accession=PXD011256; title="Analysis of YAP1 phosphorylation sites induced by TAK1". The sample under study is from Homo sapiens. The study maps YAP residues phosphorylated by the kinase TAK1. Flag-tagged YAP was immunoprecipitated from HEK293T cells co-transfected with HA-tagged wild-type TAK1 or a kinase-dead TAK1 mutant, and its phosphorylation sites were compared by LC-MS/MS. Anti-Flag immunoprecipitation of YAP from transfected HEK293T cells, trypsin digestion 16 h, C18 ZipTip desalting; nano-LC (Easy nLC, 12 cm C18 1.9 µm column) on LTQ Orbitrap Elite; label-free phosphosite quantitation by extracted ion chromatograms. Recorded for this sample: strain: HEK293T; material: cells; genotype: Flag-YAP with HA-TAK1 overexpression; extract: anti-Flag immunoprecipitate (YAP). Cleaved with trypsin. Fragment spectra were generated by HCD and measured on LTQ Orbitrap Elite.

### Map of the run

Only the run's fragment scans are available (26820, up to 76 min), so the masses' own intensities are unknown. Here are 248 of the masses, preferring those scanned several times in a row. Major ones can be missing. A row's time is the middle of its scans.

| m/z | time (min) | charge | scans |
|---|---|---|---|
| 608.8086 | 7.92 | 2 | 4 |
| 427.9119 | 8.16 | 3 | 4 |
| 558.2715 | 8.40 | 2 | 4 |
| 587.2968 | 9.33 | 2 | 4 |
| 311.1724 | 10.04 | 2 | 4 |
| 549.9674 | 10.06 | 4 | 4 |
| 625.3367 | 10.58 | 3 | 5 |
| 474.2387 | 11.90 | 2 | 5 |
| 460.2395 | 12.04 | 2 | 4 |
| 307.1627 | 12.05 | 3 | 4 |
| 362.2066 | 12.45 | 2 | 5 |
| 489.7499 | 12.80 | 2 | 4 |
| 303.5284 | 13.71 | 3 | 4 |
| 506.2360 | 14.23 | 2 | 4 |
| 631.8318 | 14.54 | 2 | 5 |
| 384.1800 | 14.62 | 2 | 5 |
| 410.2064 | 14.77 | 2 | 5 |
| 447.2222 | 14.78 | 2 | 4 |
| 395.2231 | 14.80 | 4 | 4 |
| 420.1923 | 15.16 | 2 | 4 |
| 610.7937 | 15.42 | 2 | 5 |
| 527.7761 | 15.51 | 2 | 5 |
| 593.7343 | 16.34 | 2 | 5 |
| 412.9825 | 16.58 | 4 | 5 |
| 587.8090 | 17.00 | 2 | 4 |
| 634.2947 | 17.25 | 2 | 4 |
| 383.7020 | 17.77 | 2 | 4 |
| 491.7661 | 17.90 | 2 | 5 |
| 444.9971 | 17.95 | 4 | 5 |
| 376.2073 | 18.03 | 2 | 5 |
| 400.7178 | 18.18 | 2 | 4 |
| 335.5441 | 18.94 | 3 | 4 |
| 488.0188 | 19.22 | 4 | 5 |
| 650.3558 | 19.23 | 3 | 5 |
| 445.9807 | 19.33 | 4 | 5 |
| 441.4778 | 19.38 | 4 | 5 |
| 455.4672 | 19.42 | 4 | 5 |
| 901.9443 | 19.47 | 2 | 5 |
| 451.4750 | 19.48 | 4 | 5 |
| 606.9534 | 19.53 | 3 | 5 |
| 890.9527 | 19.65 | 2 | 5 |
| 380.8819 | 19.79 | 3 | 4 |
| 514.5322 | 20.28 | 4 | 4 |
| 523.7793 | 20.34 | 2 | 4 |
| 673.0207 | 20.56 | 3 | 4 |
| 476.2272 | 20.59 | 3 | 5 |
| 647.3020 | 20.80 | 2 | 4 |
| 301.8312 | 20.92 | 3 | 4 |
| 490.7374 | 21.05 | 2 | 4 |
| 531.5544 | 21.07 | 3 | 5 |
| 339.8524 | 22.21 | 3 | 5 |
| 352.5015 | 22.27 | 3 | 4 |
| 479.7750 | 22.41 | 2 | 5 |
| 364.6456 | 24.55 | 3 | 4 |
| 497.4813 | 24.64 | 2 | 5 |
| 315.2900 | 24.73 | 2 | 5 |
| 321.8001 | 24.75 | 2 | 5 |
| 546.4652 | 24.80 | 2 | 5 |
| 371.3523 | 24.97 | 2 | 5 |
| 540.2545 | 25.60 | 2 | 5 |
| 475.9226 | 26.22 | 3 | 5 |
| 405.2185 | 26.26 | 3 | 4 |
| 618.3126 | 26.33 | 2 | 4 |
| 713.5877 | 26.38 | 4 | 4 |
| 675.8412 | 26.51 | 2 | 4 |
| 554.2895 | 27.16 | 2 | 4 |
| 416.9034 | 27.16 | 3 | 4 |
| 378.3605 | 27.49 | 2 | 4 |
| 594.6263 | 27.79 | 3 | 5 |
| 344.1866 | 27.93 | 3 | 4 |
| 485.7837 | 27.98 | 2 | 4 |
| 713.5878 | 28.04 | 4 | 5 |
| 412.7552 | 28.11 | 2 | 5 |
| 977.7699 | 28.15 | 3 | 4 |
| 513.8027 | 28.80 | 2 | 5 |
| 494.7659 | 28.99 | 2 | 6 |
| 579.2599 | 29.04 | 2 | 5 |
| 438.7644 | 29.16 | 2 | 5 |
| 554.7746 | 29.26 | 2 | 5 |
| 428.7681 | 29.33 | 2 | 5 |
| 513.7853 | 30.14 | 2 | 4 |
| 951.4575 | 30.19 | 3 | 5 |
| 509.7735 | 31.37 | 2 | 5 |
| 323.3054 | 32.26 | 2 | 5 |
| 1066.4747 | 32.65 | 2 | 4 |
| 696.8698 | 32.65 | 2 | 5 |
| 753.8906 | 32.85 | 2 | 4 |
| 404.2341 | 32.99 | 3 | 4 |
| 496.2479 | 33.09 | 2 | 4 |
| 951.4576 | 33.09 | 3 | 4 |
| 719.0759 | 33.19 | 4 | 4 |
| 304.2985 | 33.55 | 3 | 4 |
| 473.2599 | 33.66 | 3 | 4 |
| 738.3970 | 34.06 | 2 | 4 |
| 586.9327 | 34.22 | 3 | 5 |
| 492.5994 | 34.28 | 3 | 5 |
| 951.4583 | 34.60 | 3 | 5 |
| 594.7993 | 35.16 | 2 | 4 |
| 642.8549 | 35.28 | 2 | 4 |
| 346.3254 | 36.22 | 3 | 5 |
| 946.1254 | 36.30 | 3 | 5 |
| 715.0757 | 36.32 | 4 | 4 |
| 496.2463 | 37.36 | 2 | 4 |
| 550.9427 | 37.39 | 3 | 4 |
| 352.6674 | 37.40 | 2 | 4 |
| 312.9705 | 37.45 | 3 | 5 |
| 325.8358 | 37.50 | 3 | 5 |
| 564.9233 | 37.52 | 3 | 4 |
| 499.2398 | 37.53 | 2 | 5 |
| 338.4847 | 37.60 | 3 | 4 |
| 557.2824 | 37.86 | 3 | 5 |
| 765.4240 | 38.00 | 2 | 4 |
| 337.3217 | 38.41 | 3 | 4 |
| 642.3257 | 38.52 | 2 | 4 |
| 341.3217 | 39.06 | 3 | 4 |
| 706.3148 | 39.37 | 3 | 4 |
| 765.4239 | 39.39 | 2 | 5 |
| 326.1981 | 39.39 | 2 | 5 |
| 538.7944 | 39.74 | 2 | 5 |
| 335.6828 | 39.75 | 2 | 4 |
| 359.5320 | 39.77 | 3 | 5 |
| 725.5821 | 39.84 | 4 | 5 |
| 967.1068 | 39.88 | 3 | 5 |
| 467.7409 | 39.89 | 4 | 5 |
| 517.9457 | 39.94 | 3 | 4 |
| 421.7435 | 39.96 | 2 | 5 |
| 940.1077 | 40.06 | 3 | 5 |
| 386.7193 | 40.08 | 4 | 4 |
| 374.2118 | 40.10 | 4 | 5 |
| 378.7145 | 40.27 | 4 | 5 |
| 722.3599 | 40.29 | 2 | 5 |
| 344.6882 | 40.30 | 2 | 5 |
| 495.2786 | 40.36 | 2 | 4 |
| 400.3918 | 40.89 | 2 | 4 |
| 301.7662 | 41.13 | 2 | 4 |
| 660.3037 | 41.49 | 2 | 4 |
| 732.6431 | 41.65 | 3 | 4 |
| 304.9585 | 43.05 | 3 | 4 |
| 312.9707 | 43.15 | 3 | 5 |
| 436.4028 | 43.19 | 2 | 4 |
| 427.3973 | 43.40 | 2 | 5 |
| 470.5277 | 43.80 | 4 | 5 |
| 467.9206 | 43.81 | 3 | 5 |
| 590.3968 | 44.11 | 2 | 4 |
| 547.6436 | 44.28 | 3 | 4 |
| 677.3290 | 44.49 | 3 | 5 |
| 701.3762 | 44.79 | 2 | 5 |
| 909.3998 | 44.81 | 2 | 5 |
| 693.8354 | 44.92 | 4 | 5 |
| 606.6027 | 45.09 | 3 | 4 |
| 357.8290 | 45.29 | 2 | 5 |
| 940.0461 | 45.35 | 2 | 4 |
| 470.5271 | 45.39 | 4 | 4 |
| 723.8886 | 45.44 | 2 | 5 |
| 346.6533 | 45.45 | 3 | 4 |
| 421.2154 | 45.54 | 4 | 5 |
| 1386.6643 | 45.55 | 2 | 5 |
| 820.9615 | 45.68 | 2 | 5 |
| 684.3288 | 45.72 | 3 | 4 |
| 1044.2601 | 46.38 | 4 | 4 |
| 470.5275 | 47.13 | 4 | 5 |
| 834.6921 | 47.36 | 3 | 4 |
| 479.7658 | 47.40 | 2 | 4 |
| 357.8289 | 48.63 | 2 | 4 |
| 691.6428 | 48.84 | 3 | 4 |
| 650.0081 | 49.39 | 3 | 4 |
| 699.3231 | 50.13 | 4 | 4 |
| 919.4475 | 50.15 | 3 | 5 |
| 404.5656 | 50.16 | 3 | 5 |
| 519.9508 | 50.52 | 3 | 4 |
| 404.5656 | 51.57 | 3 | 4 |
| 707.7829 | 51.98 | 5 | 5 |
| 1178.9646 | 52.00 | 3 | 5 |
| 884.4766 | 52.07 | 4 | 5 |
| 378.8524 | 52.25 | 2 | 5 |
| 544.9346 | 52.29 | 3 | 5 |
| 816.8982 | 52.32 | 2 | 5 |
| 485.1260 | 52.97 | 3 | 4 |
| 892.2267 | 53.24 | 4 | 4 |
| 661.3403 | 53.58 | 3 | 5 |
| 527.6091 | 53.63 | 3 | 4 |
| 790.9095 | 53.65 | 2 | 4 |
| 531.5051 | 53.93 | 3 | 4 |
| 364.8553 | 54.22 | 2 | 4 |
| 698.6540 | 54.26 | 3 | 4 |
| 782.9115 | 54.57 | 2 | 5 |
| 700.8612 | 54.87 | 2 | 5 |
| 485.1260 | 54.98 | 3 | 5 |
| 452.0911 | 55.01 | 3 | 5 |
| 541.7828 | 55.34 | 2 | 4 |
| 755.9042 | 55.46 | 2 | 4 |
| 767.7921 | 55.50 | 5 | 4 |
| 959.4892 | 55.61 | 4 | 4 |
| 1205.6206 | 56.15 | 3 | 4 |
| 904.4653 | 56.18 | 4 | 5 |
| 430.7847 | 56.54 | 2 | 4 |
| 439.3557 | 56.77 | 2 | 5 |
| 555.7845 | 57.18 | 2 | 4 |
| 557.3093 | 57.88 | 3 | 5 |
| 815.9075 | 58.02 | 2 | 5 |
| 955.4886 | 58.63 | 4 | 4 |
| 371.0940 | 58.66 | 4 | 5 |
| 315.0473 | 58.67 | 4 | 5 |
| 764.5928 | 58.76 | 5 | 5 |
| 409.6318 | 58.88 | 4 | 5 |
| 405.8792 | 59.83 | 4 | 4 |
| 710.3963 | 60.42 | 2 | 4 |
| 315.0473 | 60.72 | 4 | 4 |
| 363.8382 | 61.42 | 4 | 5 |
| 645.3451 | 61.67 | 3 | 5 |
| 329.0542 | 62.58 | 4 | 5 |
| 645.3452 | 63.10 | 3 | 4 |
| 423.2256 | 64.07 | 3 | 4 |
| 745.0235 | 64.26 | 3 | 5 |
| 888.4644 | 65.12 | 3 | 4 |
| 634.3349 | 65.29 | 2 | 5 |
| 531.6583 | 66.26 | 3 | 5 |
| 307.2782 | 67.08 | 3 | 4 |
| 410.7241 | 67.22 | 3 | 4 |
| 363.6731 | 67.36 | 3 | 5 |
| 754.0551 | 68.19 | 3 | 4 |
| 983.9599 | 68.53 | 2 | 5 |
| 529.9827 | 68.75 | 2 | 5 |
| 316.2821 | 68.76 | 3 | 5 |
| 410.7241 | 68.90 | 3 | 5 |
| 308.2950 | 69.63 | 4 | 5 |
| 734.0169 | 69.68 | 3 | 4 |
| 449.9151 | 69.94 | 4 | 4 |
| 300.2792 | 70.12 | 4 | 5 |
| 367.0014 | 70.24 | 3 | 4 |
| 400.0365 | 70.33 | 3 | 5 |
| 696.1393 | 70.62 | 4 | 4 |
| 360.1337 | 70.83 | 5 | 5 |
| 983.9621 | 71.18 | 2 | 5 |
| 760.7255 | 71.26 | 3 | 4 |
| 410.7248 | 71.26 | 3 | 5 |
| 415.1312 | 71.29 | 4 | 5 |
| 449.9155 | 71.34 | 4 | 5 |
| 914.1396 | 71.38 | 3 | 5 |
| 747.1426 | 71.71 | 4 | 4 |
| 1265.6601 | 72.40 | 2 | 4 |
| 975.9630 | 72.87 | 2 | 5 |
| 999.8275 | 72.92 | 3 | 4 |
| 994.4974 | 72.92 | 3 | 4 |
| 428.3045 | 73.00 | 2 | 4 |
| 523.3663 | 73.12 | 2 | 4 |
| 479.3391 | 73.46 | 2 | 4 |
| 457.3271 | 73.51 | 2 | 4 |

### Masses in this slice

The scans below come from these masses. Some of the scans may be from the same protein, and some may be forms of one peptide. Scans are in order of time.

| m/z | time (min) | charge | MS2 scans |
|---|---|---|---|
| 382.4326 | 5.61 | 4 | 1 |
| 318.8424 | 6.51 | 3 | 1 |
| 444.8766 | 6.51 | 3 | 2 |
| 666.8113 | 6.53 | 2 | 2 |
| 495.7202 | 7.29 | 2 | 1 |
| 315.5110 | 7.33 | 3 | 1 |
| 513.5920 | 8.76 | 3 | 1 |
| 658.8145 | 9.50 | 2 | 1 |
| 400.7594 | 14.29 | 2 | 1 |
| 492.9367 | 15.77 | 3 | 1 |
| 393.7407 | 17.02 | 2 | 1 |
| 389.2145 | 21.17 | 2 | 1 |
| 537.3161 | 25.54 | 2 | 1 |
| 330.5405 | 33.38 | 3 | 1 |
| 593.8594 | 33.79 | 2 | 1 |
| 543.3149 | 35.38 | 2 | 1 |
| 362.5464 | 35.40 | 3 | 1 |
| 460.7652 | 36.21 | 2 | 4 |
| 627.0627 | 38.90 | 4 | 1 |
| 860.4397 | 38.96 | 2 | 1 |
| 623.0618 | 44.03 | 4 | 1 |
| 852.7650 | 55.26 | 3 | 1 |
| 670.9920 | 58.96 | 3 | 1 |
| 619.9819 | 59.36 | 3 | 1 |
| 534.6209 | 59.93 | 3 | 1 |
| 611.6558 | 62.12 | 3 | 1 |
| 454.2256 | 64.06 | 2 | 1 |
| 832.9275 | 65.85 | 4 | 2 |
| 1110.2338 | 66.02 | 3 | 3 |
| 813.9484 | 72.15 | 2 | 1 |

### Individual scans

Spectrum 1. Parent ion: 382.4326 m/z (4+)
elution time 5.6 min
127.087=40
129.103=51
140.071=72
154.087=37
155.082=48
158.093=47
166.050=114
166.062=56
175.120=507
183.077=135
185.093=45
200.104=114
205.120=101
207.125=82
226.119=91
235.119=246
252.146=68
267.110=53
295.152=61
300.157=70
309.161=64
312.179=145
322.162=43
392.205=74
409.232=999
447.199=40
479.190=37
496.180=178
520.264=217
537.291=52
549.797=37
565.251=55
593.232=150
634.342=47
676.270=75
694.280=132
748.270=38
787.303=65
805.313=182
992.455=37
Marked peaks:
  175.12 y1
  312.18 y2
  409.23 y3
  205.12 y3²⁺
  537.29 y4
  634.34 y5
  992.46 y9
  200.10 b2
  158.09 y1-NH3
  295.15 y2-NH3
  392.21 y3-NH3
  520.26 y4-NH3
  309.16 y5-NH3²⁺
  183.08 b2-NH3
  127.09 GP-CO internal
  155.08 GP internal
  207.13 PH-CO internal
  226.12 PQ internal
  235.12 PH internal
  267.11 HE internal
  479.19 PHED internal
  593.23 PHEDGG internal
Proposed sequence: AQTPHEDGGPQPHR
Match confidence: 99%
Protein: E3 ubiquitin-protein ligase TRIM56 (TRIM56, Q9BRZ2)

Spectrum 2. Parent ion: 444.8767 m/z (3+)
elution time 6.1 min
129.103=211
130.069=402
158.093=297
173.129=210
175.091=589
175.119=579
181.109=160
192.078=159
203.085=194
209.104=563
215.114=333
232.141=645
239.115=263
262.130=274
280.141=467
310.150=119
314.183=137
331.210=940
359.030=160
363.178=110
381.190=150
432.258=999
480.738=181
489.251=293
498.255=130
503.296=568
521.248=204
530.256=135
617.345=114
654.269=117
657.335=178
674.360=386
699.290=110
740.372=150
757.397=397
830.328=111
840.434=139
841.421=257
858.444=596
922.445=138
Marked peaks:
  175.12 y1
  232.14 y2
  331.21 y3
  432.26 y4
  503.30 y5
  674.36 y7
  922.45 y9
  530.26 y10²⁺
  203.09 b2
  830.33 b8
  158.09 y1-NH3
  215.11 y2-NH3
  314.18 y3-NH3
  657.34 y7-NH3
  757.40 y8-CH4SO
  858.44 y9-CH4SO
  498.26 y10-CH4SO²⁺
  521.25 y10-H2O²⁺
  175.09 a2
  181.11 AH-CO internal
  209.10 AH internal
  239.12 HT internal
  280.14 AAH internal
  310.15 AHT internal
  381.19 AAHT internal
Proposed sequence: MAAHTM[Oxidation]GNATVGR
Match confidence: 99%
Protein: Lamina-associated polypeptide 2, isoform alpha (TMPO, P42166)

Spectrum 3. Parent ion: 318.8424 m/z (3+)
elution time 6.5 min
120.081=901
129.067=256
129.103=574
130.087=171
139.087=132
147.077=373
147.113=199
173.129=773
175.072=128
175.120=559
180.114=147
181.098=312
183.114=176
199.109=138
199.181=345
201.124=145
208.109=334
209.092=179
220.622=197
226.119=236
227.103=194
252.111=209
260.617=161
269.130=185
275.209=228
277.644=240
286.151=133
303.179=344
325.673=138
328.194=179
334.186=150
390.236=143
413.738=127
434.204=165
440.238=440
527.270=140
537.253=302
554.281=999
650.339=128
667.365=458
Marked peaks:
  175.12 y1
  303.18 y2
  440.24 y3
  220.62 y3²⁺
  554.28 y4
  277.64 y4²⁺
  667.37 y5
  334.19 y5²⁺
  175.07 b2
  286.15 y2-NH3
  537.25 y4-NH3
  269.13 y4-NH3²⁺
  650.34 y5-NH3
  325.67 y5-NH3²⁺
  147.08 a2
  173.13 SL-CO internal
  183.11 SL-H2O internal
  201.12 SL internal
  252.11 NH internal
Proposed sequence: SSLINHQR
Match confidence: 99%
Protein: Zinc finger protein 616 (ZNF616, Q08AN1) (or a close relative)

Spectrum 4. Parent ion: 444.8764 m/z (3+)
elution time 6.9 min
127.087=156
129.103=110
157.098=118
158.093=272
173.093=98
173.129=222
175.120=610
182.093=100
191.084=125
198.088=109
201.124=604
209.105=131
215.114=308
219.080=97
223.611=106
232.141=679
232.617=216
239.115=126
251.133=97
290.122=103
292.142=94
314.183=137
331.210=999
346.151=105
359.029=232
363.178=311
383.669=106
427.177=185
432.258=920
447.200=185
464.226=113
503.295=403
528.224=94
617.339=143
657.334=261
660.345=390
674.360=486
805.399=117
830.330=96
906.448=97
Same precursor as scan 2. A modification may sit on another residue here, which would move the fragments between the two sites. Recurring here: that scan's b8, y1, y2, y3, y4, y5 and y7.
Marked peaks:
  175.12 y1
  232.14 y2
  331.21 y3
  432.26 y4
  503.30 y5
  617.34 y6
  674.36 y7
  805.40 y8
  906.45 y9
  219.08 b2
  427.18 b4
  528.22 b5
  830.33 b8
  158.09 y1-NH3
  215.11 y2-NH3
  314.18 y3-NH3
  657.33 y7-NH3
  363.18 b4-CH4SO
  464.23 b5-CH4SO
  191.08 a2
  129.10 VG-CO internal
  157.10 VG internal
  173.09 AT internal
  173.13 TV-CO internal
  201.12 TV internal
  209.11 AH internal
  239.12 HT internal
Proposed sequence: M[Oxidation]AAHTMGNATVGR
Match confidence: 99%
Protein: Lamina-associated polypeptide 2, isoform alpha (TMPO, P42166)

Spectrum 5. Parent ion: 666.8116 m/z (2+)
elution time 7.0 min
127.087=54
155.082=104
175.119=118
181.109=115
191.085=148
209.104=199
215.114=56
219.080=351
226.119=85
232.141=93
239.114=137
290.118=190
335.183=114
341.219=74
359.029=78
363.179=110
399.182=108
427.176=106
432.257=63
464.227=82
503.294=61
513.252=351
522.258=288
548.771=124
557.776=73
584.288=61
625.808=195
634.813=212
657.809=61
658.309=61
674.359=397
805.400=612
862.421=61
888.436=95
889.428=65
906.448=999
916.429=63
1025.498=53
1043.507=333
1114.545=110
The same neutral mass as scan 2, in a different charge state. A modification may sit on another residue here, which would move the fragments between the two sites. Recurring here: that scan's y1, y2, y4, y5 and y7.
Marked peaks:
  175.12 y1
  232.14 y2
  432.26 y4
  503.29 y5
  674.36 y7
  805.40 y8
  906.45 y9
  1043.51 y10
  522.26 y10²⁺
  1114.55 y11
  557.78 y11²⁺
  219.08 b2
  290.12 b3
  427.18 b4
  215.11 y2-NH3
  888.44 y9-H2O
  889.43 y9-NH3
  1025.50 y10-H2O
  513.25 y10-H2O²⁺
  548.77 y11-H2O²⁺
  584.29 y12-H2O²⁺
  155.08 b2-CH4SO
  226.12 b3-CH4SO
  363.18 b4-CH4SO
  464.23 b5-CH4SO
  191.09 a2
  399.18 a4
  634.81 precursor-CH4SO²⁺
  657.81 precursor-H2O²⁺
  181.11 AH-CO internal
  209.10 AH internal
  239.11 HT internal
  658.31 precursor-H2O²⁺ isotope
Proposed sequence: M[Oxidation]AAHTMGNATVGR
Match confidence: 99%
Protein: Lamina-associated polypeptide 2, isoform alpha (TMPO, P42166)

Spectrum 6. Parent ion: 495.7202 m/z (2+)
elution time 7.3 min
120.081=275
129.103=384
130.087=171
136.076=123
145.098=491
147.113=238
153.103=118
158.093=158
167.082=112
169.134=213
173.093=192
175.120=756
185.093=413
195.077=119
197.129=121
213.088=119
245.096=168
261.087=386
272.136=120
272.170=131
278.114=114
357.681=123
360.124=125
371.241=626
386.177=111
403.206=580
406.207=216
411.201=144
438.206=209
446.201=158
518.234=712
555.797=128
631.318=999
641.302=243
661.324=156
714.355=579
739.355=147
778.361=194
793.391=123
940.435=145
Marked peaks:
  175.12 y1
  403.21 y3
  518.23 y4
  631.32 y5
  778.36 y6
  438.21 y7²⁺
  213.09 b2
  360.12 b3
  158.09 y1-NH3
  272.14 y2-NH3
  386.18 y3-NH3
  714.36 y6-CH4SO
  406.21 y7-CH4SO²⁺
  195.08 b2-H2O
  185.09 a2
  245.10 PM[Oxidation] internal
Proposed sequence: DPM[Oxidation]IDNNR
Match confidence: 99%
Protein: Protein arginine N-methyltransferase 5 (PRMT5, O14744)

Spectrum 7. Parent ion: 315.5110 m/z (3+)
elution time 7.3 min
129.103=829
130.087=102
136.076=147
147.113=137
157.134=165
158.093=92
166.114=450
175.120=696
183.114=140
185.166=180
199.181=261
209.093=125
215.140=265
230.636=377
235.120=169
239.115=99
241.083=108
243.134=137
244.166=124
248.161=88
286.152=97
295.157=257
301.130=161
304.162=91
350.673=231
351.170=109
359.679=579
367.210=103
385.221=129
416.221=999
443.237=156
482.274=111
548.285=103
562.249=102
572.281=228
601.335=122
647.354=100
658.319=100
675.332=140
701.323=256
Marked peaks:
  175.12 y1
  166.11 y2²⁺
  230.64 y3²⁺
  295.16 y4²⁺
  359.68 y5²⁺
  416.22 y6²⁺
  158.09 y1-NH3
  443.24 y3-NH3
  572.28 y4-NH3
  286.15 y4-H2O²⁺
  701.32 y5-NH3
  350.67 y5-H2O²⁺
  199.18 a2
  215.14 LE-CO internal
  243.13 LE internal
Proposed sequence: LLEEERR
Match confidence: 99%
Protein: ATP-binding cassette sub-family F member 1 (ABCF1, Q8NE71) (or a close relative)

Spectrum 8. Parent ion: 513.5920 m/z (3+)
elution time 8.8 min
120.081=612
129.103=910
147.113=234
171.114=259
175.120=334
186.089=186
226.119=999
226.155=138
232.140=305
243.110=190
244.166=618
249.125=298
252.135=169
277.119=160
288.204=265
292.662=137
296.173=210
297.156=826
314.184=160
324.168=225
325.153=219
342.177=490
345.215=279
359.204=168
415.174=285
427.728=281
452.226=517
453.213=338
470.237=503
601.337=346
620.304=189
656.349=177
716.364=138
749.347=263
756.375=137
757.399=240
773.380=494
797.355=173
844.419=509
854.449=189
Marked peaks:
  147.11 y1
  244.17 y2
  345.22 y3
  601.34 y6
  716.36 y7
  773.38 y8
  844.42 y9
  186.09 b2
  243.11 b3
  342.18 b4
  470.24 b5
  129.10 y1-H2O
  226.16 y2-H2O
  324.17 b4-H2O
  325.15 b4-NH3
  452.23 b5-H2O
  453.21 b5-NH3
  314.18 a4
  226.12 QP internal
  297.16 PQA internal
Proposed sequence: QGGVQPQAGDGAQTPK
Match confidence: 99%
Protein: E3 ubiquitin-protein ligase TRIM56 (TRIM56, Q9BRZ2)

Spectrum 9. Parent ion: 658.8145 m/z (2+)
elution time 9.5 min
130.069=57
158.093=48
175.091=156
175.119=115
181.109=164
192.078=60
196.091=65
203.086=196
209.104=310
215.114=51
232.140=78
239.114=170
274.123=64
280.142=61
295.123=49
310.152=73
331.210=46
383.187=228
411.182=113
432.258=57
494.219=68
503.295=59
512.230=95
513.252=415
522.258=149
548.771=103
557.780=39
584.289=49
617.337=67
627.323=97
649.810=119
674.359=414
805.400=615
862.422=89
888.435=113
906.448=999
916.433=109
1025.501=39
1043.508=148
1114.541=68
Compared with scan 4, this peptide measures about 15.99 Da lighter. The peaks in common include that scan's y2, y3, y4, y5, y6, y7, y8 and y9. Moved by the same mass: scan 4's b2 to 203.09, b4 to 411.18, b5 to 512.23.
Marked peaks:
  175.12 y1
  232.14 y2
  331.21 y3
  432.26 y4
  503.30 y5
  617.34 y6
  674.36 y7
  805.40 y8
  906.45 y9
  1043.51 y10
  522.26 y10²⁺
  1114.54 y11
  557.78 y11²⁺
  203.09 b2
  274.12 b3
  411.18 b4
  512.23 b5
  158.09 y1-NH3
  215.11 y2-NH3
  888.44 y9-H2O
  1025.50 y10-H2O
  513.25 y10-H2O²⁺
  548.77 y11-H2O²⁺
  584.29 y12-H2O²⁺
  494.22 b5-H2O
  175.09 a2
  383.19 a4
  649.81 precursor-H2O²⁺
  181.11 AH-CO internal
  209.10 AH internal
  239.11 HT internal
  280.14 AAH internal
  310.15 AHT internal
Proposed sequence: MAAHTMGNATVGR
Match confidence: 99%
Protein: Lamina-associated polypeptide 2, isoform alpha (TMPO, P42166)

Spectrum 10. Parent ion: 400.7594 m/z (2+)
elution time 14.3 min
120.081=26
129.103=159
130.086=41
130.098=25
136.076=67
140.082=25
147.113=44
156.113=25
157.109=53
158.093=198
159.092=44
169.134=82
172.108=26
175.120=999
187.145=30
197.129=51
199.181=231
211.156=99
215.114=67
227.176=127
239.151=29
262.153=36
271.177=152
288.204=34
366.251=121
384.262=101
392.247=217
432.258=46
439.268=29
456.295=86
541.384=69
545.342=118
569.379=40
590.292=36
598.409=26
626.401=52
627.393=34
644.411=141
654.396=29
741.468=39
Marked peaks:
  175.12 y1
  432.26 y4
  545.34 y5
  644.41 y6
  456.30 b4
  569.38 b5
  626.40 b6
  157.11 y1-H2O
  158.09 y1-NH3
  215.11 y2-NH3
  239.15 b2-NH3
  439.27 b4-NH3
  541.38 a5
  598.41 a6
  392.25 precursor-NH3²⁺
Proposed sequence: RVLSLGR
Match confidence: 99%
Protein: E3 ubiquitin-protein ligase TRIM56 (TRIM56, Q9BRZ2)

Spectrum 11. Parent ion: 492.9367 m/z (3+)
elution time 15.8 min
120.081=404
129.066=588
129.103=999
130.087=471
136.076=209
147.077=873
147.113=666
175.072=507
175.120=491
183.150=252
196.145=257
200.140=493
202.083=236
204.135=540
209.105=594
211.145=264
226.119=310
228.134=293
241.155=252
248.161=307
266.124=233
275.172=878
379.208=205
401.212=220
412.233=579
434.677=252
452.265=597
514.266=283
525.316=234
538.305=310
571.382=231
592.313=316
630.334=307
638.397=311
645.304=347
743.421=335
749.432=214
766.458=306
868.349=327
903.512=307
Marked peaks:
  147.11 y1
  204.14 y2
  275.17 y3
  412.23 y4
  525.32 y5
  638.40 y6
  766.46 y7
  903.51 y8
  452.27 y8²⁺
  538.31 y10²⁺
  175.07 b2
  129.10 y1-H2O
  130.09 y1-NH3
  749.43 y7-NH3
  147.08 a2
  129.07 AG internal
  200.14 NL-CO internal
  202.08 SN internal
  209.11 AH internal
  228.13 NL internal
  266.12 HQ internal
  379.21 HQI internal
Proposed sequence: SSNLTAHQIIHAGK
Match confidence: 99%
Protein: Zinc finger protein 616 (ZNF616, Q08AN1)

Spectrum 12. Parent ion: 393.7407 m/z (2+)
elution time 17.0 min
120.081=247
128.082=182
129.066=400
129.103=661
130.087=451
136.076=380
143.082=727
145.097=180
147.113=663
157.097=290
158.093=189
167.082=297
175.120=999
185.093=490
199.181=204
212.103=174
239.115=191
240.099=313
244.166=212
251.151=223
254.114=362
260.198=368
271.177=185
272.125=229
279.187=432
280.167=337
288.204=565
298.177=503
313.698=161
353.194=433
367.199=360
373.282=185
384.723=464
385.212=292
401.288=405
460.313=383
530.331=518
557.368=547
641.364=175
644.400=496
Marked peaks:
  147.11 y1
  260.20 y2
  373.28 y3
  460.31 y4
  557.37 y5
  279.19 y5²⁺
  644.40 y6
  143.08 b2
  129.10 y1-H2O
  130.09 y1-NH3
  313.70 y6-H2O²⁺
  212.10 b3-H2O
  254.11 SPS-H2O internal
  272.13 SPS internal
  280.17 PSL-H2O internal
  298.18 PSL internal
  385.21 SPSL internal
Proposed sequence: AASPSLIK
Match confidence: 99%
Protein: Lamina-associated polypeptide 2, isoform alpha (TMPO, P42166)

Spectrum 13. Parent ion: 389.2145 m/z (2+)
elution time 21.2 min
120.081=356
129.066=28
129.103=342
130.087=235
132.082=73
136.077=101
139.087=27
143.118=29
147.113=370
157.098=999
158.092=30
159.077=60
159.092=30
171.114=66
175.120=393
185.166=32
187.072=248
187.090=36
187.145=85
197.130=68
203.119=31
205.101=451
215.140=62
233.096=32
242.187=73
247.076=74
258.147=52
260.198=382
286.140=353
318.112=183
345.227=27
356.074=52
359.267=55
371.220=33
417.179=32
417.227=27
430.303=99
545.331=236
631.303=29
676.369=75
Marked peaks: nothing assigned
Proposed sequence: no confident match

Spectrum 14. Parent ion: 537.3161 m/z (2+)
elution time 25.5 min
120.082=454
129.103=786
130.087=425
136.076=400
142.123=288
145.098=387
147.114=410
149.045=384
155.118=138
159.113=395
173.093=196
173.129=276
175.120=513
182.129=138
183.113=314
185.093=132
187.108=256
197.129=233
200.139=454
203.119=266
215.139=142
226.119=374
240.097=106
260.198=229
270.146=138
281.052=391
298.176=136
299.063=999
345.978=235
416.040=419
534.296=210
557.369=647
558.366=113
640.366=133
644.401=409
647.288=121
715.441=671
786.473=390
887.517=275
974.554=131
Compared with scan 12, the neutral mass is about 287.15 Da heavier. Shared peaks include scan 12's y1, y2, y5 and y6.
Marked peaks:
  147.11 y1
  260.20 y2
  557.37 y5
  644.40 y6
  715.44 y7
  786.47 y8
  887.52 y9
  974.55 y10
  187.11 b2
  129.10 y1-H2O
  130.09 y1-NH3
  270.15 b3-H2O
  159.11 a2
  298.18 PSL internal
Proposed sequence: VSTAASPSLIK
Match confidence: 99%
Protein: Lamina-associated polypeptide 2, isoform alpha (TMPO, P42166)

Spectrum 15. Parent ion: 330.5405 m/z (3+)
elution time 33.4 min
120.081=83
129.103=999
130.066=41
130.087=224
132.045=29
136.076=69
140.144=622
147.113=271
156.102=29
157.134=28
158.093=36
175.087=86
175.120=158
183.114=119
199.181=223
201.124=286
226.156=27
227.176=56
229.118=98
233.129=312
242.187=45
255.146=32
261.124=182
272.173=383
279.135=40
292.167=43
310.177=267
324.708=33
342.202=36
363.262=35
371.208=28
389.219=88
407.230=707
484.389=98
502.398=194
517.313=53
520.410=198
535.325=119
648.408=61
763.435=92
Marked peaks:
  147.11 y1
  310.18 y2
  407.23 y3
  535.33 y4
  648.41 y5
  324.71 y5²⁺
  763.44 y6
  227.18 b2
  342.20 b3
  129.10 y1-H2O
  130.09 y1-NH3
  292.17 y2-H2O
  389.22 y3-H2O
  517.31 y4-H2O
  199.18 a2
  136.08 Y immonium
Proposed sequence: LLDLKPYK
Match confidence: 99%
Protein: mRNA-capping enzyme (RNGTT, O60942)

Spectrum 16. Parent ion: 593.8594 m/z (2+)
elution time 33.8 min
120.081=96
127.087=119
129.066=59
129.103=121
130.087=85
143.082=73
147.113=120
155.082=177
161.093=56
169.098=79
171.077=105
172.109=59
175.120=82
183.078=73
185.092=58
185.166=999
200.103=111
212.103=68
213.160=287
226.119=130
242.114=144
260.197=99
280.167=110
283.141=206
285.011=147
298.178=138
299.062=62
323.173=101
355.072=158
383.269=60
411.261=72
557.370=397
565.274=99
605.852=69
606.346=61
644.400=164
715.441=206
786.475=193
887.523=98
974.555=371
Relative to scan 14, this peptide measures about 113.09 Da heavier. The peaks in common include scan 14's y1, y2, y5, y6, y7, y8, y9 and y10.
Marked peaks:
  147.11 y1
  260.20 y2
  557.37 y5
  644.40 y6
  715.44 y7
  786.48 y8
  887.52 y9
  974.56 y10
  213.16 b2
  129.10 y1-H2O
  130.09 y1-NH3
  185.17 a2
  143.08 AA internal
  185.09 SP internal
  280.17 PSL-H2O internal
  298.18 PSL internal
  411.26 PSLI internal
Proposed sequence: LVSTAASPSLIK
Match confidence: 99%
Protein: Lamina-associated polypeptide 2, isoform alpha (TMPO, P42166)

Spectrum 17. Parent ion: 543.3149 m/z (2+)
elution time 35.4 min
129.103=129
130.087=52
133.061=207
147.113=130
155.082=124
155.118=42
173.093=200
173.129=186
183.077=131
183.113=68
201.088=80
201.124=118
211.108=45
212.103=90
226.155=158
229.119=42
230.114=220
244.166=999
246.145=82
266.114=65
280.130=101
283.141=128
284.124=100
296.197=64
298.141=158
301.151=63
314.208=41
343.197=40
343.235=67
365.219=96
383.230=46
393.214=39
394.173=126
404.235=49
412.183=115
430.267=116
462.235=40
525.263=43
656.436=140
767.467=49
Marked peaks:
  147.11 y1
  244.17 y2
  343.24 y3
  430.27 y4
  656.44 y6
  201.09 b2
  129.10 y1-H2O
  130.09 y1-NH3
  226.16 y2-H2O
  767.47 y7-NH3
  183.08 b2-H2O
  284.12 b3-H2O
  412.18 b4-H2O
  525.26 b5-H2O
  173.09 a2
  173.13 LS-CO internal
  183.11 LS-H2O internal
  201.12 LS internal
  212.10 TQ-H2O internal
  230.11 TQ internal
  283.14 ATQ-H2O internal
  296.20 ILS-H2O internal
  301.15 ATQ internal
  314.21 ILS internal
  343.20 TQI internal
Proposed sequence: EATQILSVPK
Match confidence: 99%
Protein: Lamina-associated polypeptide 2, isoform alpha (TMPO, P42166)

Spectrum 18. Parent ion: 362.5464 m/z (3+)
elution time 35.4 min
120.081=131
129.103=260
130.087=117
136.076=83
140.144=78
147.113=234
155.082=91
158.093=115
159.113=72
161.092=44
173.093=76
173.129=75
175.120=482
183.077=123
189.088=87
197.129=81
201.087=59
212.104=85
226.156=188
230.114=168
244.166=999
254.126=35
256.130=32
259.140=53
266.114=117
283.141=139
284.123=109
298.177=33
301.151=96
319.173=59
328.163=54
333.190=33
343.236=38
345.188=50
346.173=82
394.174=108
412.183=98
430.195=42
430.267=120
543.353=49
The same neutral mass as scan 17, at another charge and at about the same time. The peaks in common include scan 17's b2, y1, y2, y3 and y4.
Marked peaks:
  147.11 y1
  244.17 y2
  343.24 y3
  430.27 y4
  543.35 y5
  201.09 b2
  430.20 b4
  129.10 y1-H2O
  130.09 y1-NH3
  226.16 y2-H2O
  183.08 b2-H2O
  284.12 b3-H2O
  412.18 b4-H2O
  173.09 a2
  197.13 VP internal
  212.10 TQ-H2O internal
  230.11 TQ internal
  283.14 ATQ-H2O internal
  301.15 ATQ internal
Proposed sequence: EATQILSVPK
Match confidence: 99%
Protein: Lamina-associated polypeptide 2, isoform alpha (TMPO, P42166)

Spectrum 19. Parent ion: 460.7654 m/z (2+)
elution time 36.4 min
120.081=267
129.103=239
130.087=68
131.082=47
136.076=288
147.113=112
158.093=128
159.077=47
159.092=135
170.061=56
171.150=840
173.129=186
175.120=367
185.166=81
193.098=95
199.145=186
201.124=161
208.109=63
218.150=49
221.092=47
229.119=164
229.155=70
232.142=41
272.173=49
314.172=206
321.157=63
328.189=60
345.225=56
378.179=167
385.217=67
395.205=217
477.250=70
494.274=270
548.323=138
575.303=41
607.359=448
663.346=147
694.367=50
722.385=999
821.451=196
Marked peaks:
  175.12 y1
  395.21 y3
  494.27 y4
  607.36 y5
  722.39 y6
  821.45 y7
  199.15 b2
  314.17 b3
  158.09 y1-NH3
  321.16 y2-NH3
  378.18 y3-NH3
  477.25 y4-NH3
  171.15 a2
  193.10 GY-CO internal
  201.12 DL-CO internal
  221.09 GY internal
  229.12 DL internal
  328.19 VDL internal
  136.08 Y immonium
Proposed sequence: VVDLVGYR
Match confidence: 99%
Protein: E3 ubiquitin-protein ligase TRIM56 (TRIM56, Q9BRZ2)

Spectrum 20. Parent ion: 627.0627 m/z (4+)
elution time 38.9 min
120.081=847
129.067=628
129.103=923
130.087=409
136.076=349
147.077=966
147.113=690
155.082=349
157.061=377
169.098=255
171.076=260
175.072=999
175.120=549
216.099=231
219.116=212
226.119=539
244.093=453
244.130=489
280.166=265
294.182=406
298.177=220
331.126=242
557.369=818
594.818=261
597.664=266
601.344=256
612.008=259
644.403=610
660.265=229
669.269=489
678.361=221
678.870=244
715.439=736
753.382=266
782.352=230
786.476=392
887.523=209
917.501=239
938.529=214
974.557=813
Relative to scan 16, the neutral mass is about 1318.52 Da heavier. Shared peaks include that scan's y1, y5, y6, y7, y8, y9 and y10.
Marked peaks:
  147.11 y1
  557.37 y5
  644.40 y6
  715.44 y7
  786.48 y8
  887.52 y9
  974.56 y10
  175.07 b2
  660.27 b13²⁺
  129.10 y1-H2O
  130.09 y1-NH3
  157.06 b2-H2O
  244.09 b3-H2O
  331.13 b4-H2O
  147.08 a2
  216.10 SQ internal
  226.12 QP internal
  244.13 TAA internal
  280.17 PSL-H2O internal
  298.18 PSL internal
  669.27 PEHSAM[Oxidation] internal
Proposed sequence: SSSSSSQPEHSAM[Oxidation]LVSTAASPSLIK
Match confidence: 90%
Protein: Lamina-associated polypeptide 2, isoform alpha (TMPO, P42166)

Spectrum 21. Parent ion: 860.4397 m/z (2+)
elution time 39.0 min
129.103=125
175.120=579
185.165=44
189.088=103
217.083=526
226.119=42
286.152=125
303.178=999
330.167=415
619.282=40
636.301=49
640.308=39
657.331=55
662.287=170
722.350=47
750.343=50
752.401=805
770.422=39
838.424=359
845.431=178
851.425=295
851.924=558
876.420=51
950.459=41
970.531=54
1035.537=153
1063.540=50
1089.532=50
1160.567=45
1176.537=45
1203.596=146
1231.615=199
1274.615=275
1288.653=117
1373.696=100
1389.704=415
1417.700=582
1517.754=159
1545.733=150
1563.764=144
Marked peaks: nothing assigned
Proposed sequence: not identified

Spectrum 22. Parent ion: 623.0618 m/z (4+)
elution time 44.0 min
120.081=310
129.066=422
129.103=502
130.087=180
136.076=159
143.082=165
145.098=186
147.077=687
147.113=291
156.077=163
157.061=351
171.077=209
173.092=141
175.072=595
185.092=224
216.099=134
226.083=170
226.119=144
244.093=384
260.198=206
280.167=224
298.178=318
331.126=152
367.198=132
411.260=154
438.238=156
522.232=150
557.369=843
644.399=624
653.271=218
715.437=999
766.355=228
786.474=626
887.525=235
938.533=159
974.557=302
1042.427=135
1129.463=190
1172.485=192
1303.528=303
Against scan 20, this peptide measures about 16.00 Da lighter. Shared peaks include that scan's b2, y1, y5, y6, y7, y8, y9 and y10.
Marked peaks:
  147.11 y1
  260.20 y2
  557.37 y5
  644.40 y6
  715.44 y7
  786.47 y8
  887.53 y9
  974.56 y10
  175.07 b2
  1172.49 b12
  1303.53 b13
  129.10 y1-H2O
  130.09 y1-NH3
  157.06 b2-H2O
  244.09 b3-H2O
  331.13 b4-H2O
  147.08 a2
  143.08 AA internal
  145.10 TA-CO internal
  173.09 TA internal
  185.09 SP internal
  216.10 SQ internal
  226.12 QP internal
  280.17 PSL-H2O internal
  298.18 PSL internal
  411.26 PSLI internal
  522.23 PEHSA internal
  653.27 PEHSAM internal
Proposed sequence: SSSSSSQPEHSAMLVSTAASPSLIK
Match confidence: 90%
Protein: Lamina-associated polypeptide 2, isoform alpha (TMPO, P42166)

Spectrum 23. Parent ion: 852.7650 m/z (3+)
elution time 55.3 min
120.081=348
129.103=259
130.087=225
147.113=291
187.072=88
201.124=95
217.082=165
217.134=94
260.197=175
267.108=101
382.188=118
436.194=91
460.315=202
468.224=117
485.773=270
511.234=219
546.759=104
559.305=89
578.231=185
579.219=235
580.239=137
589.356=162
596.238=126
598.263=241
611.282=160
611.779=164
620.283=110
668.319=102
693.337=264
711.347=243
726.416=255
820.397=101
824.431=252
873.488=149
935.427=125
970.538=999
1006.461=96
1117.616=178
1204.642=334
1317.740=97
Marked peaks:
  147.11 y1
  260.20 y2
  460.32 y4
  589.36 y5
  726.42 y6
  873.49 y7
  970.54 y8
  485.77 y8²⁺
  1117.62 y9
  559.31 y9²⁺
  1204.64 y10
  596.24 b5
  620.28 b11²⁺
  129.10 y1-H2O
  130.09 y1-NH3
  578.23 b5-H2O
  579.22 b5-NH3
  820.40 b7-NH3
  935.43 b8-NH3
  1006.46 b9-NH3
  546.76 b10-H2O²⁺
  611.28 b11-H2O²⁺
  668.32 b12-NH3²⁺
  187.07 DA internal
  201.12 LS internal
  217.08 SE internal
  267.11 HE internal
  382.19 PFH internal
  511.23 PFHE internal
  598.26 PFHES internal
  711.35 PFHESI internal
  120.08 F immonium
  611.78 b11-H2O²⁺ isotope
Proposed sequence: QSQHDKIDASELSFPFHESILK
Match confidence: 99%
Protein: Lamina-associated polypeptide 2, isoform alpha (TMPO, P42166)

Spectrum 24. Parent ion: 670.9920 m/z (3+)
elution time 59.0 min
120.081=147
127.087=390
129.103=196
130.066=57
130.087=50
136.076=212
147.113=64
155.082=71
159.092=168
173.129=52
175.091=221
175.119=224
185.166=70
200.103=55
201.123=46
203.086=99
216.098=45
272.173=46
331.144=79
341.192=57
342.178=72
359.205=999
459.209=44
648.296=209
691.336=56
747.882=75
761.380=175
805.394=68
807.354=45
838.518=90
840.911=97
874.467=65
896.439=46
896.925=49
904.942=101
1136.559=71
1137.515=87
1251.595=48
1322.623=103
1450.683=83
Marked peaks: nothing assigned
Proposed sequence: unknown

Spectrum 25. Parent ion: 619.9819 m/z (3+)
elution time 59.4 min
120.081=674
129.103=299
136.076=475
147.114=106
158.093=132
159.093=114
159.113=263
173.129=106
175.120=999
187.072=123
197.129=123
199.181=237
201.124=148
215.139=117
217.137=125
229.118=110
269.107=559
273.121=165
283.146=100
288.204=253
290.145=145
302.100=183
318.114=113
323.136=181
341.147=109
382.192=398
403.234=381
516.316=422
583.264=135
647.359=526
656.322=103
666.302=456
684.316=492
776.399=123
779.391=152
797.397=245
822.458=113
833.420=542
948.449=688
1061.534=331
Marked peaks:
  175.12 y1
  290.15 y2
  403.23 y3
  516.32 y4
  647.36 y5
  776.40 y6
  833.42 y7
  948.45 y8
  1061.53 y9
  269.11 b2
  382.19 b3
  583.26 b5
  684.32 b6
  797.40 b7
  158.09 y1-NH3
  273.12 y2-NH3
  666.30 b6-H2O
  779.39 b7-H2O
  656.32 a6
  173.13 LS-CO internal
  187.07 GE internal
  197.13 TL-H2O internal
  201.12 LS internal
  215.14 TL internal
  229.12 LD internal
  302.10 DGE internal
  318.11 GEM internal
Proposed sequence: MHLSNTLLDGEMIIDR
Match confidence: 99%
Protein: mRNA-capping enzyme (RNGTT, O60942)

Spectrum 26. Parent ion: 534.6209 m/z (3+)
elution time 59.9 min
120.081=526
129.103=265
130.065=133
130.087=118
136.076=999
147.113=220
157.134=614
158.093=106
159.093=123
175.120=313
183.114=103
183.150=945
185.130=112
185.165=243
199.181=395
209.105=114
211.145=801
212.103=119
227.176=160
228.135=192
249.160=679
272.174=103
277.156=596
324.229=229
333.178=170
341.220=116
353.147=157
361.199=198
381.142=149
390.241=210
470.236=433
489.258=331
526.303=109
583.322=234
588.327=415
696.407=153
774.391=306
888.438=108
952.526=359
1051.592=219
Marked peaks:
  175.12 y1
  361.20 y2
  489.26 y3
  588.33 y4
  774.39 y6
  888.44 y7
  277.16 b2
  390.24 b3
  158.09 y1-NH3
  696.41 b6-H2O
  249.16 a2
  341.22 LIN internal
  136.08 Y immonium
  159.09 W immonium
Proposed sequence: LYLINPNGEVQWR
Match confidence: 99%
Protein: E3 ubiquitin-protein ligase TRIM56 (TRIM56, Q9BRZ2)

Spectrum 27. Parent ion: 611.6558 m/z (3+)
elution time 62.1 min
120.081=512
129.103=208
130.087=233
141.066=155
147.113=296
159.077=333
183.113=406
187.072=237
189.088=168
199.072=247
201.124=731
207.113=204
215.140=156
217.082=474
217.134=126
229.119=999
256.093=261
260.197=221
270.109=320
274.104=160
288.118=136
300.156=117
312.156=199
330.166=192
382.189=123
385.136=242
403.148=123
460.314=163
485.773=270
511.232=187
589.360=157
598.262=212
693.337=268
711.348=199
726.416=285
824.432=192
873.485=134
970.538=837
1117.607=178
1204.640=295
Against scan 23, the neutral mass is about 723.33 Da lighter. Shared peaks include that scan's y4, y5, y6, y7, y8, y8²⁺, y9 and y10.
Marked peaks:
  147.11 y1
  260.20 y2
  460.31 y4
  589.36 y5
  726.42 y6
  873.49 y7
  970.54 y8
  485.77 y8²⁺
  1117.61 y9
  1204.64 y10
  229.12 b2
  300.16 b3
  129.10 y1-H2O
  130.09 y1-NH3
  201.12 a2
  141.07 AS-H2O internal
  159.08 AS internal
  187.07 DA internal
  189.09 SE-CO internal
  199.07 SE-H2O internal
  217.08 SE internal
  256.09 DAS-H2O internal
  270.11 ASE-H2O internal
  274.10 DAS internal
  288.12 ASE internal
  312.16 SEL-H2O internal
  330.17 SEL internal
  382.19 PFH internal
  403.15 DASE internal
  511.23 PFHE internal
  598.26 PFHES internal
  711.35 PFHESI internal
  120.08 F immonium
Proposed sequence: IDASELSFPFHESILK
Match confidence: 99%
Protein: Lamina-associated polypeptide 2, isoform alpha (TMPO, P42166)

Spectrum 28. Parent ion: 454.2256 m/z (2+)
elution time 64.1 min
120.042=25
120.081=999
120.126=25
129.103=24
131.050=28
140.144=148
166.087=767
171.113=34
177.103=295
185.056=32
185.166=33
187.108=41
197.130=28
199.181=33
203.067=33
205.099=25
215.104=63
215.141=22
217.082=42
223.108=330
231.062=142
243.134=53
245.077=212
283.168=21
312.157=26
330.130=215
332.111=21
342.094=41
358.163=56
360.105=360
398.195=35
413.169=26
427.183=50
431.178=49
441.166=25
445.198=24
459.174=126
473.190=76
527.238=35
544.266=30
Marked peaks:
  166.09 y1
  223.11 y2
  215.10 b2
  330.13 b3
  459.17 b4
  205.10 y2-H2O
  441.17 b4-H2O
  187.11 a2
  431.18 a4
  171.11 LG internal
  203.07 DD-CO internal
  215.14 EI-CO internal
  217.08 DE-CO internal
  231.06 DD internal
  243.13 EI internal
  245.08 DE internal
  342.09 DDE-H2O internal
  358.16 DEI internal
  360.11 DDE internal
  473.19 DDEI internal
  120.08 F immonium
Proposed sequence: VDDEILGF
Match confidence: 95%
Protein: Lamina-associated polypeptide 2, isoform alpha (TMPO, P42166)

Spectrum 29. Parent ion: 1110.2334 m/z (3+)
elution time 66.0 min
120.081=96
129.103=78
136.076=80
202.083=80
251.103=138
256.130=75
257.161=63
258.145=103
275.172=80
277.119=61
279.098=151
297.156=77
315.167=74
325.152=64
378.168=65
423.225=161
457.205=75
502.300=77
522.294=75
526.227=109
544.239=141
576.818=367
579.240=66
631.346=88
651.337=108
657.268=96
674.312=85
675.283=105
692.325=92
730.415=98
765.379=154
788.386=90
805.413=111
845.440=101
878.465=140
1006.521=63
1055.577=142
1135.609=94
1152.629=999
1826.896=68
Marked peaks:
  275.17 y2
  502.30 y4
  631.35 y5
  730.42 y6
  845.44 y7
  423.23 y7²⁺
  1055.58 y9
  1152.63 y10
  576.82 y10²⁺
  1826.90 y17
  279.10 b2
  378.17 b3
  579.24 b5
  692.33 b6
  805.41 b7
  129.10 y1-H2O
  257.16 y2-H2O
  258.15 y2-NH3
  1135.61 y10-NH3
  674.31 b6-H2O
  788.39 b7-NH3
  251.10 a2
  202.08 NS internal
  256.13 PGT internal
  297.16 NSL-H2O internal
  315.17 NSL internal
  457.21 PGTSN internal
  522.29 PPLDV internal
  544.24 PGTSNS internal
  651.34 PPLDVE internal
  136.08 Y immonium
Proposed sequence: DYVNSLLVQGGVGSLPGTSNSMPPLDVENIQK
Match confidence: 90%
Protein: Lamina-associated polypeptide 2, isoform alpha (TMPO, P42166)

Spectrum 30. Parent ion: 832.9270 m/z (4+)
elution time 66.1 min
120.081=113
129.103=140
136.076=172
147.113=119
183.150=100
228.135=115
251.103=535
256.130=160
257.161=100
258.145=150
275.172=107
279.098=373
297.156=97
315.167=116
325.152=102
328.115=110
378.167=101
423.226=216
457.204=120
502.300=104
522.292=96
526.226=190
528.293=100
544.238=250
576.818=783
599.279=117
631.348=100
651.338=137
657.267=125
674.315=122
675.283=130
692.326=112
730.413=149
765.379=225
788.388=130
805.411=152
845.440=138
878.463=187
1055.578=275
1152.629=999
The same neutral mass as scan 29, in a different charge state and at about the same time. Shared peaks include scan 29's y4, y5, y6, y7, y7²⁺, y9, y10 and y10²⁺.
Marked peaks:
  147.11 y1
  275.17 y2
  502.30 y4
  631.35 y5
  730.41 y6
  845.44 y7
  423.23 y7²⁺
  1055.58 y9
  528.29 y9²⁺
  1152.63 y10
  576.82 y10²⁺
  279.10 b2
  378.17 b3
  692.33 b6
  805.41 b7
  129.10 y1-H2O
  257.16 y2-H2O
  258.15 y2-NH3
  674.32 b6-H2O
  788.39 b7-NH3
  251.10 a2
  228.14 VQ internal
  256.13 PGT internal
  297.16 NSL-H2O internal
  315.17 NSL internal
  457.20 PGTSN internal
  522.29 PPLDV internal
  544.24 PGTSNS internal
  651.34 PPLDVE internal
  136.08 Y immonium
Proposed sequence: DYVNSLLVQGGVGSLPGTSNSMPPLDVENIQK
Match confidence: 90%
Protein: Lamina-associated polypeptide 2, isoform alpha (TMPO, P42166)

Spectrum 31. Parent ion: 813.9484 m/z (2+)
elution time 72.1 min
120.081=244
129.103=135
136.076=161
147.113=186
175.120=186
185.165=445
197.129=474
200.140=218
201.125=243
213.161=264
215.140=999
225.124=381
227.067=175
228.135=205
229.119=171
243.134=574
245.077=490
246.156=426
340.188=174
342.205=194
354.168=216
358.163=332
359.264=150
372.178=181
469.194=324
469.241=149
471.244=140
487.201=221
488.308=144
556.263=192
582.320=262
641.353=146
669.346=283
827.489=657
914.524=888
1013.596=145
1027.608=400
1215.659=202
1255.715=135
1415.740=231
Marked peaks:
  147.11 y1
  359.26 y3
  488.31 y4
  827.49 y7
  914.52 y8
  1027.61 y9
  1255.72 y11
  243.13 b2
  372.18 b3
  487.20 b4
  129.10 y1-H2O
  225.12 b2-H2O
  354.17 b3-H2O
  469.19 b4-H2O
  215.14 a2
  185.17 LV-CO internal
  201.13 LS internal
  213.16 LV internal
  227.07 ED-H2O internal
  229.12 DL internal
  245.08 ED internal
  340.19 PLE internal
  342.21 DLL internal
  358.16 LED internal
  471.24 LEDL internal
Proposed sequence: ELEDLLSPLEELVK
Match confidence: 99%
Protein: Nuclear pore glycoprotein p62 (NUP62, P37198)

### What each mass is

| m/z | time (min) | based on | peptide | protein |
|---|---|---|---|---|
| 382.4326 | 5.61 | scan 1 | AQTPHEDGGPQPHR | TRIM56 |
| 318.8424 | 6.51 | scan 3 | SSLINHQR | ZNF616 (or a close relative) |
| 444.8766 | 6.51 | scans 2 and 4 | M[Oxidation]AAHTMGNATVGR | TMPO |
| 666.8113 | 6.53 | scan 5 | M[Oxidation]AAHTMGNATVGR | TMPO |
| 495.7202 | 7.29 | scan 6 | DPM[Oxidation]IDNNR | PRMT5 |
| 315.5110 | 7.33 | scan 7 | LLEEERR | ABCF1 (or a close relative) |
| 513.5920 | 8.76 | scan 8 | QGGVQPQAGDGAQTPK | TRIM56 |
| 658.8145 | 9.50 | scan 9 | MAAHTMGNATVGR | TMPO |
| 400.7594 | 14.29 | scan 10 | RVLSLGR | TRIM56 |
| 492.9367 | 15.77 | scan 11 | SSNLTAHQIIHAGK | ZNF616 |
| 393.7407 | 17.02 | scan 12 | AASPSLIK | TMPO |
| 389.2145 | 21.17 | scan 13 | no label | - |
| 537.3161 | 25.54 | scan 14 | VSTAASPSLIK | TMPO |
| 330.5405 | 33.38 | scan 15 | LLDLKPYK | RNGTT |
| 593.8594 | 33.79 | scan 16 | LVSTAASPSLIK | TMPO |
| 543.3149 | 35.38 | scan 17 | EATQILSVPK | TMPO |
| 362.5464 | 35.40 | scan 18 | EATQILSVPK | TMPO |
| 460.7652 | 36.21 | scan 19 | VVDLVGYR | TRIM56 |
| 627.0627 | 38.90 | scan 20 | SSSSSSQPEHSAM[Oxidation]LVSTAASPSLIK | TMPO |
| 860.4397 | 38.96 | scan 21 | no label | - |
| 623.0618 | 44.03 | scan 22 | SSSSSSQPEHSAMLVSTAASPSLIK | TMPO |
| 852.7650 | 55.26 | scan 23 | QSQHDKIDASELSFPFHESILK | TMPO |
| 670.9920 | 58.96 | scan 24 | no label | - |
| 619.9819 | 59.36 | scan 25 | MHLSNTLLDGEMIIDR | RNGTT |
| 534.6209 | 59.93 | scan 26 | LYLINPNGEVQWR | TRIM56 |
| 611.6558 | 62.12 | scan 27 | IDASELSFPFHESILK | TMPO |
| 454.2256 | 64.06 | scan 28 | VDDEILGF | TMPO |
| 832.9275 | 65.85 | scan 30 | DYVNSLLVQGGVGSLPGTSNSMPPLDVENIQK | TMPO |
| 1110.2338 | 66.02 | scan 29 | DYVNSLLVQGGVGSLPGTSNSMPPLDVENIQK | TMPO |
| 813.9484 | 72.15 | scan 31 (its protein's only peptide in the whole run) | ELEDLLSPLEELVK | NUP62 (rests on one peptide) |

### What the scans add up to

- Scans 1, 8, 10, 19 and 26: 5 peptides of E3 ubiquitin-protein ligase TRIM56 (TRIM56, Q9BRZ2). These scans cover residues 146-153, 311-317, 405-420, 440-453 and 570-582 of its 755 residues.
- Scans 2, 4, 5, 9, 12, 14, 16, 17, 18, 20, 22, 23, 27, 28, 29 and 30: 10 peptides of Lamina-associated polypeptide 2, isoform alpha (TMPO, P42166). These scans cover residues 291-315, 379-410, 479-500, 526-543 and 638-650 of its 694 residues.
- Scans 3 and 11: 2 peptides of Zinc finger protein 616 (ZNF616, Q08AN1). These scans cover residues 198-205 and 673-686 of its 781 residues. 1 of the peptides could also come from a close relative.
- Scans 15 and 25: 2 peptides of mRNA-capping enzyme (RNGTT, O60942). These scans cover residues 283-290 and 335-350 of its 597 residues.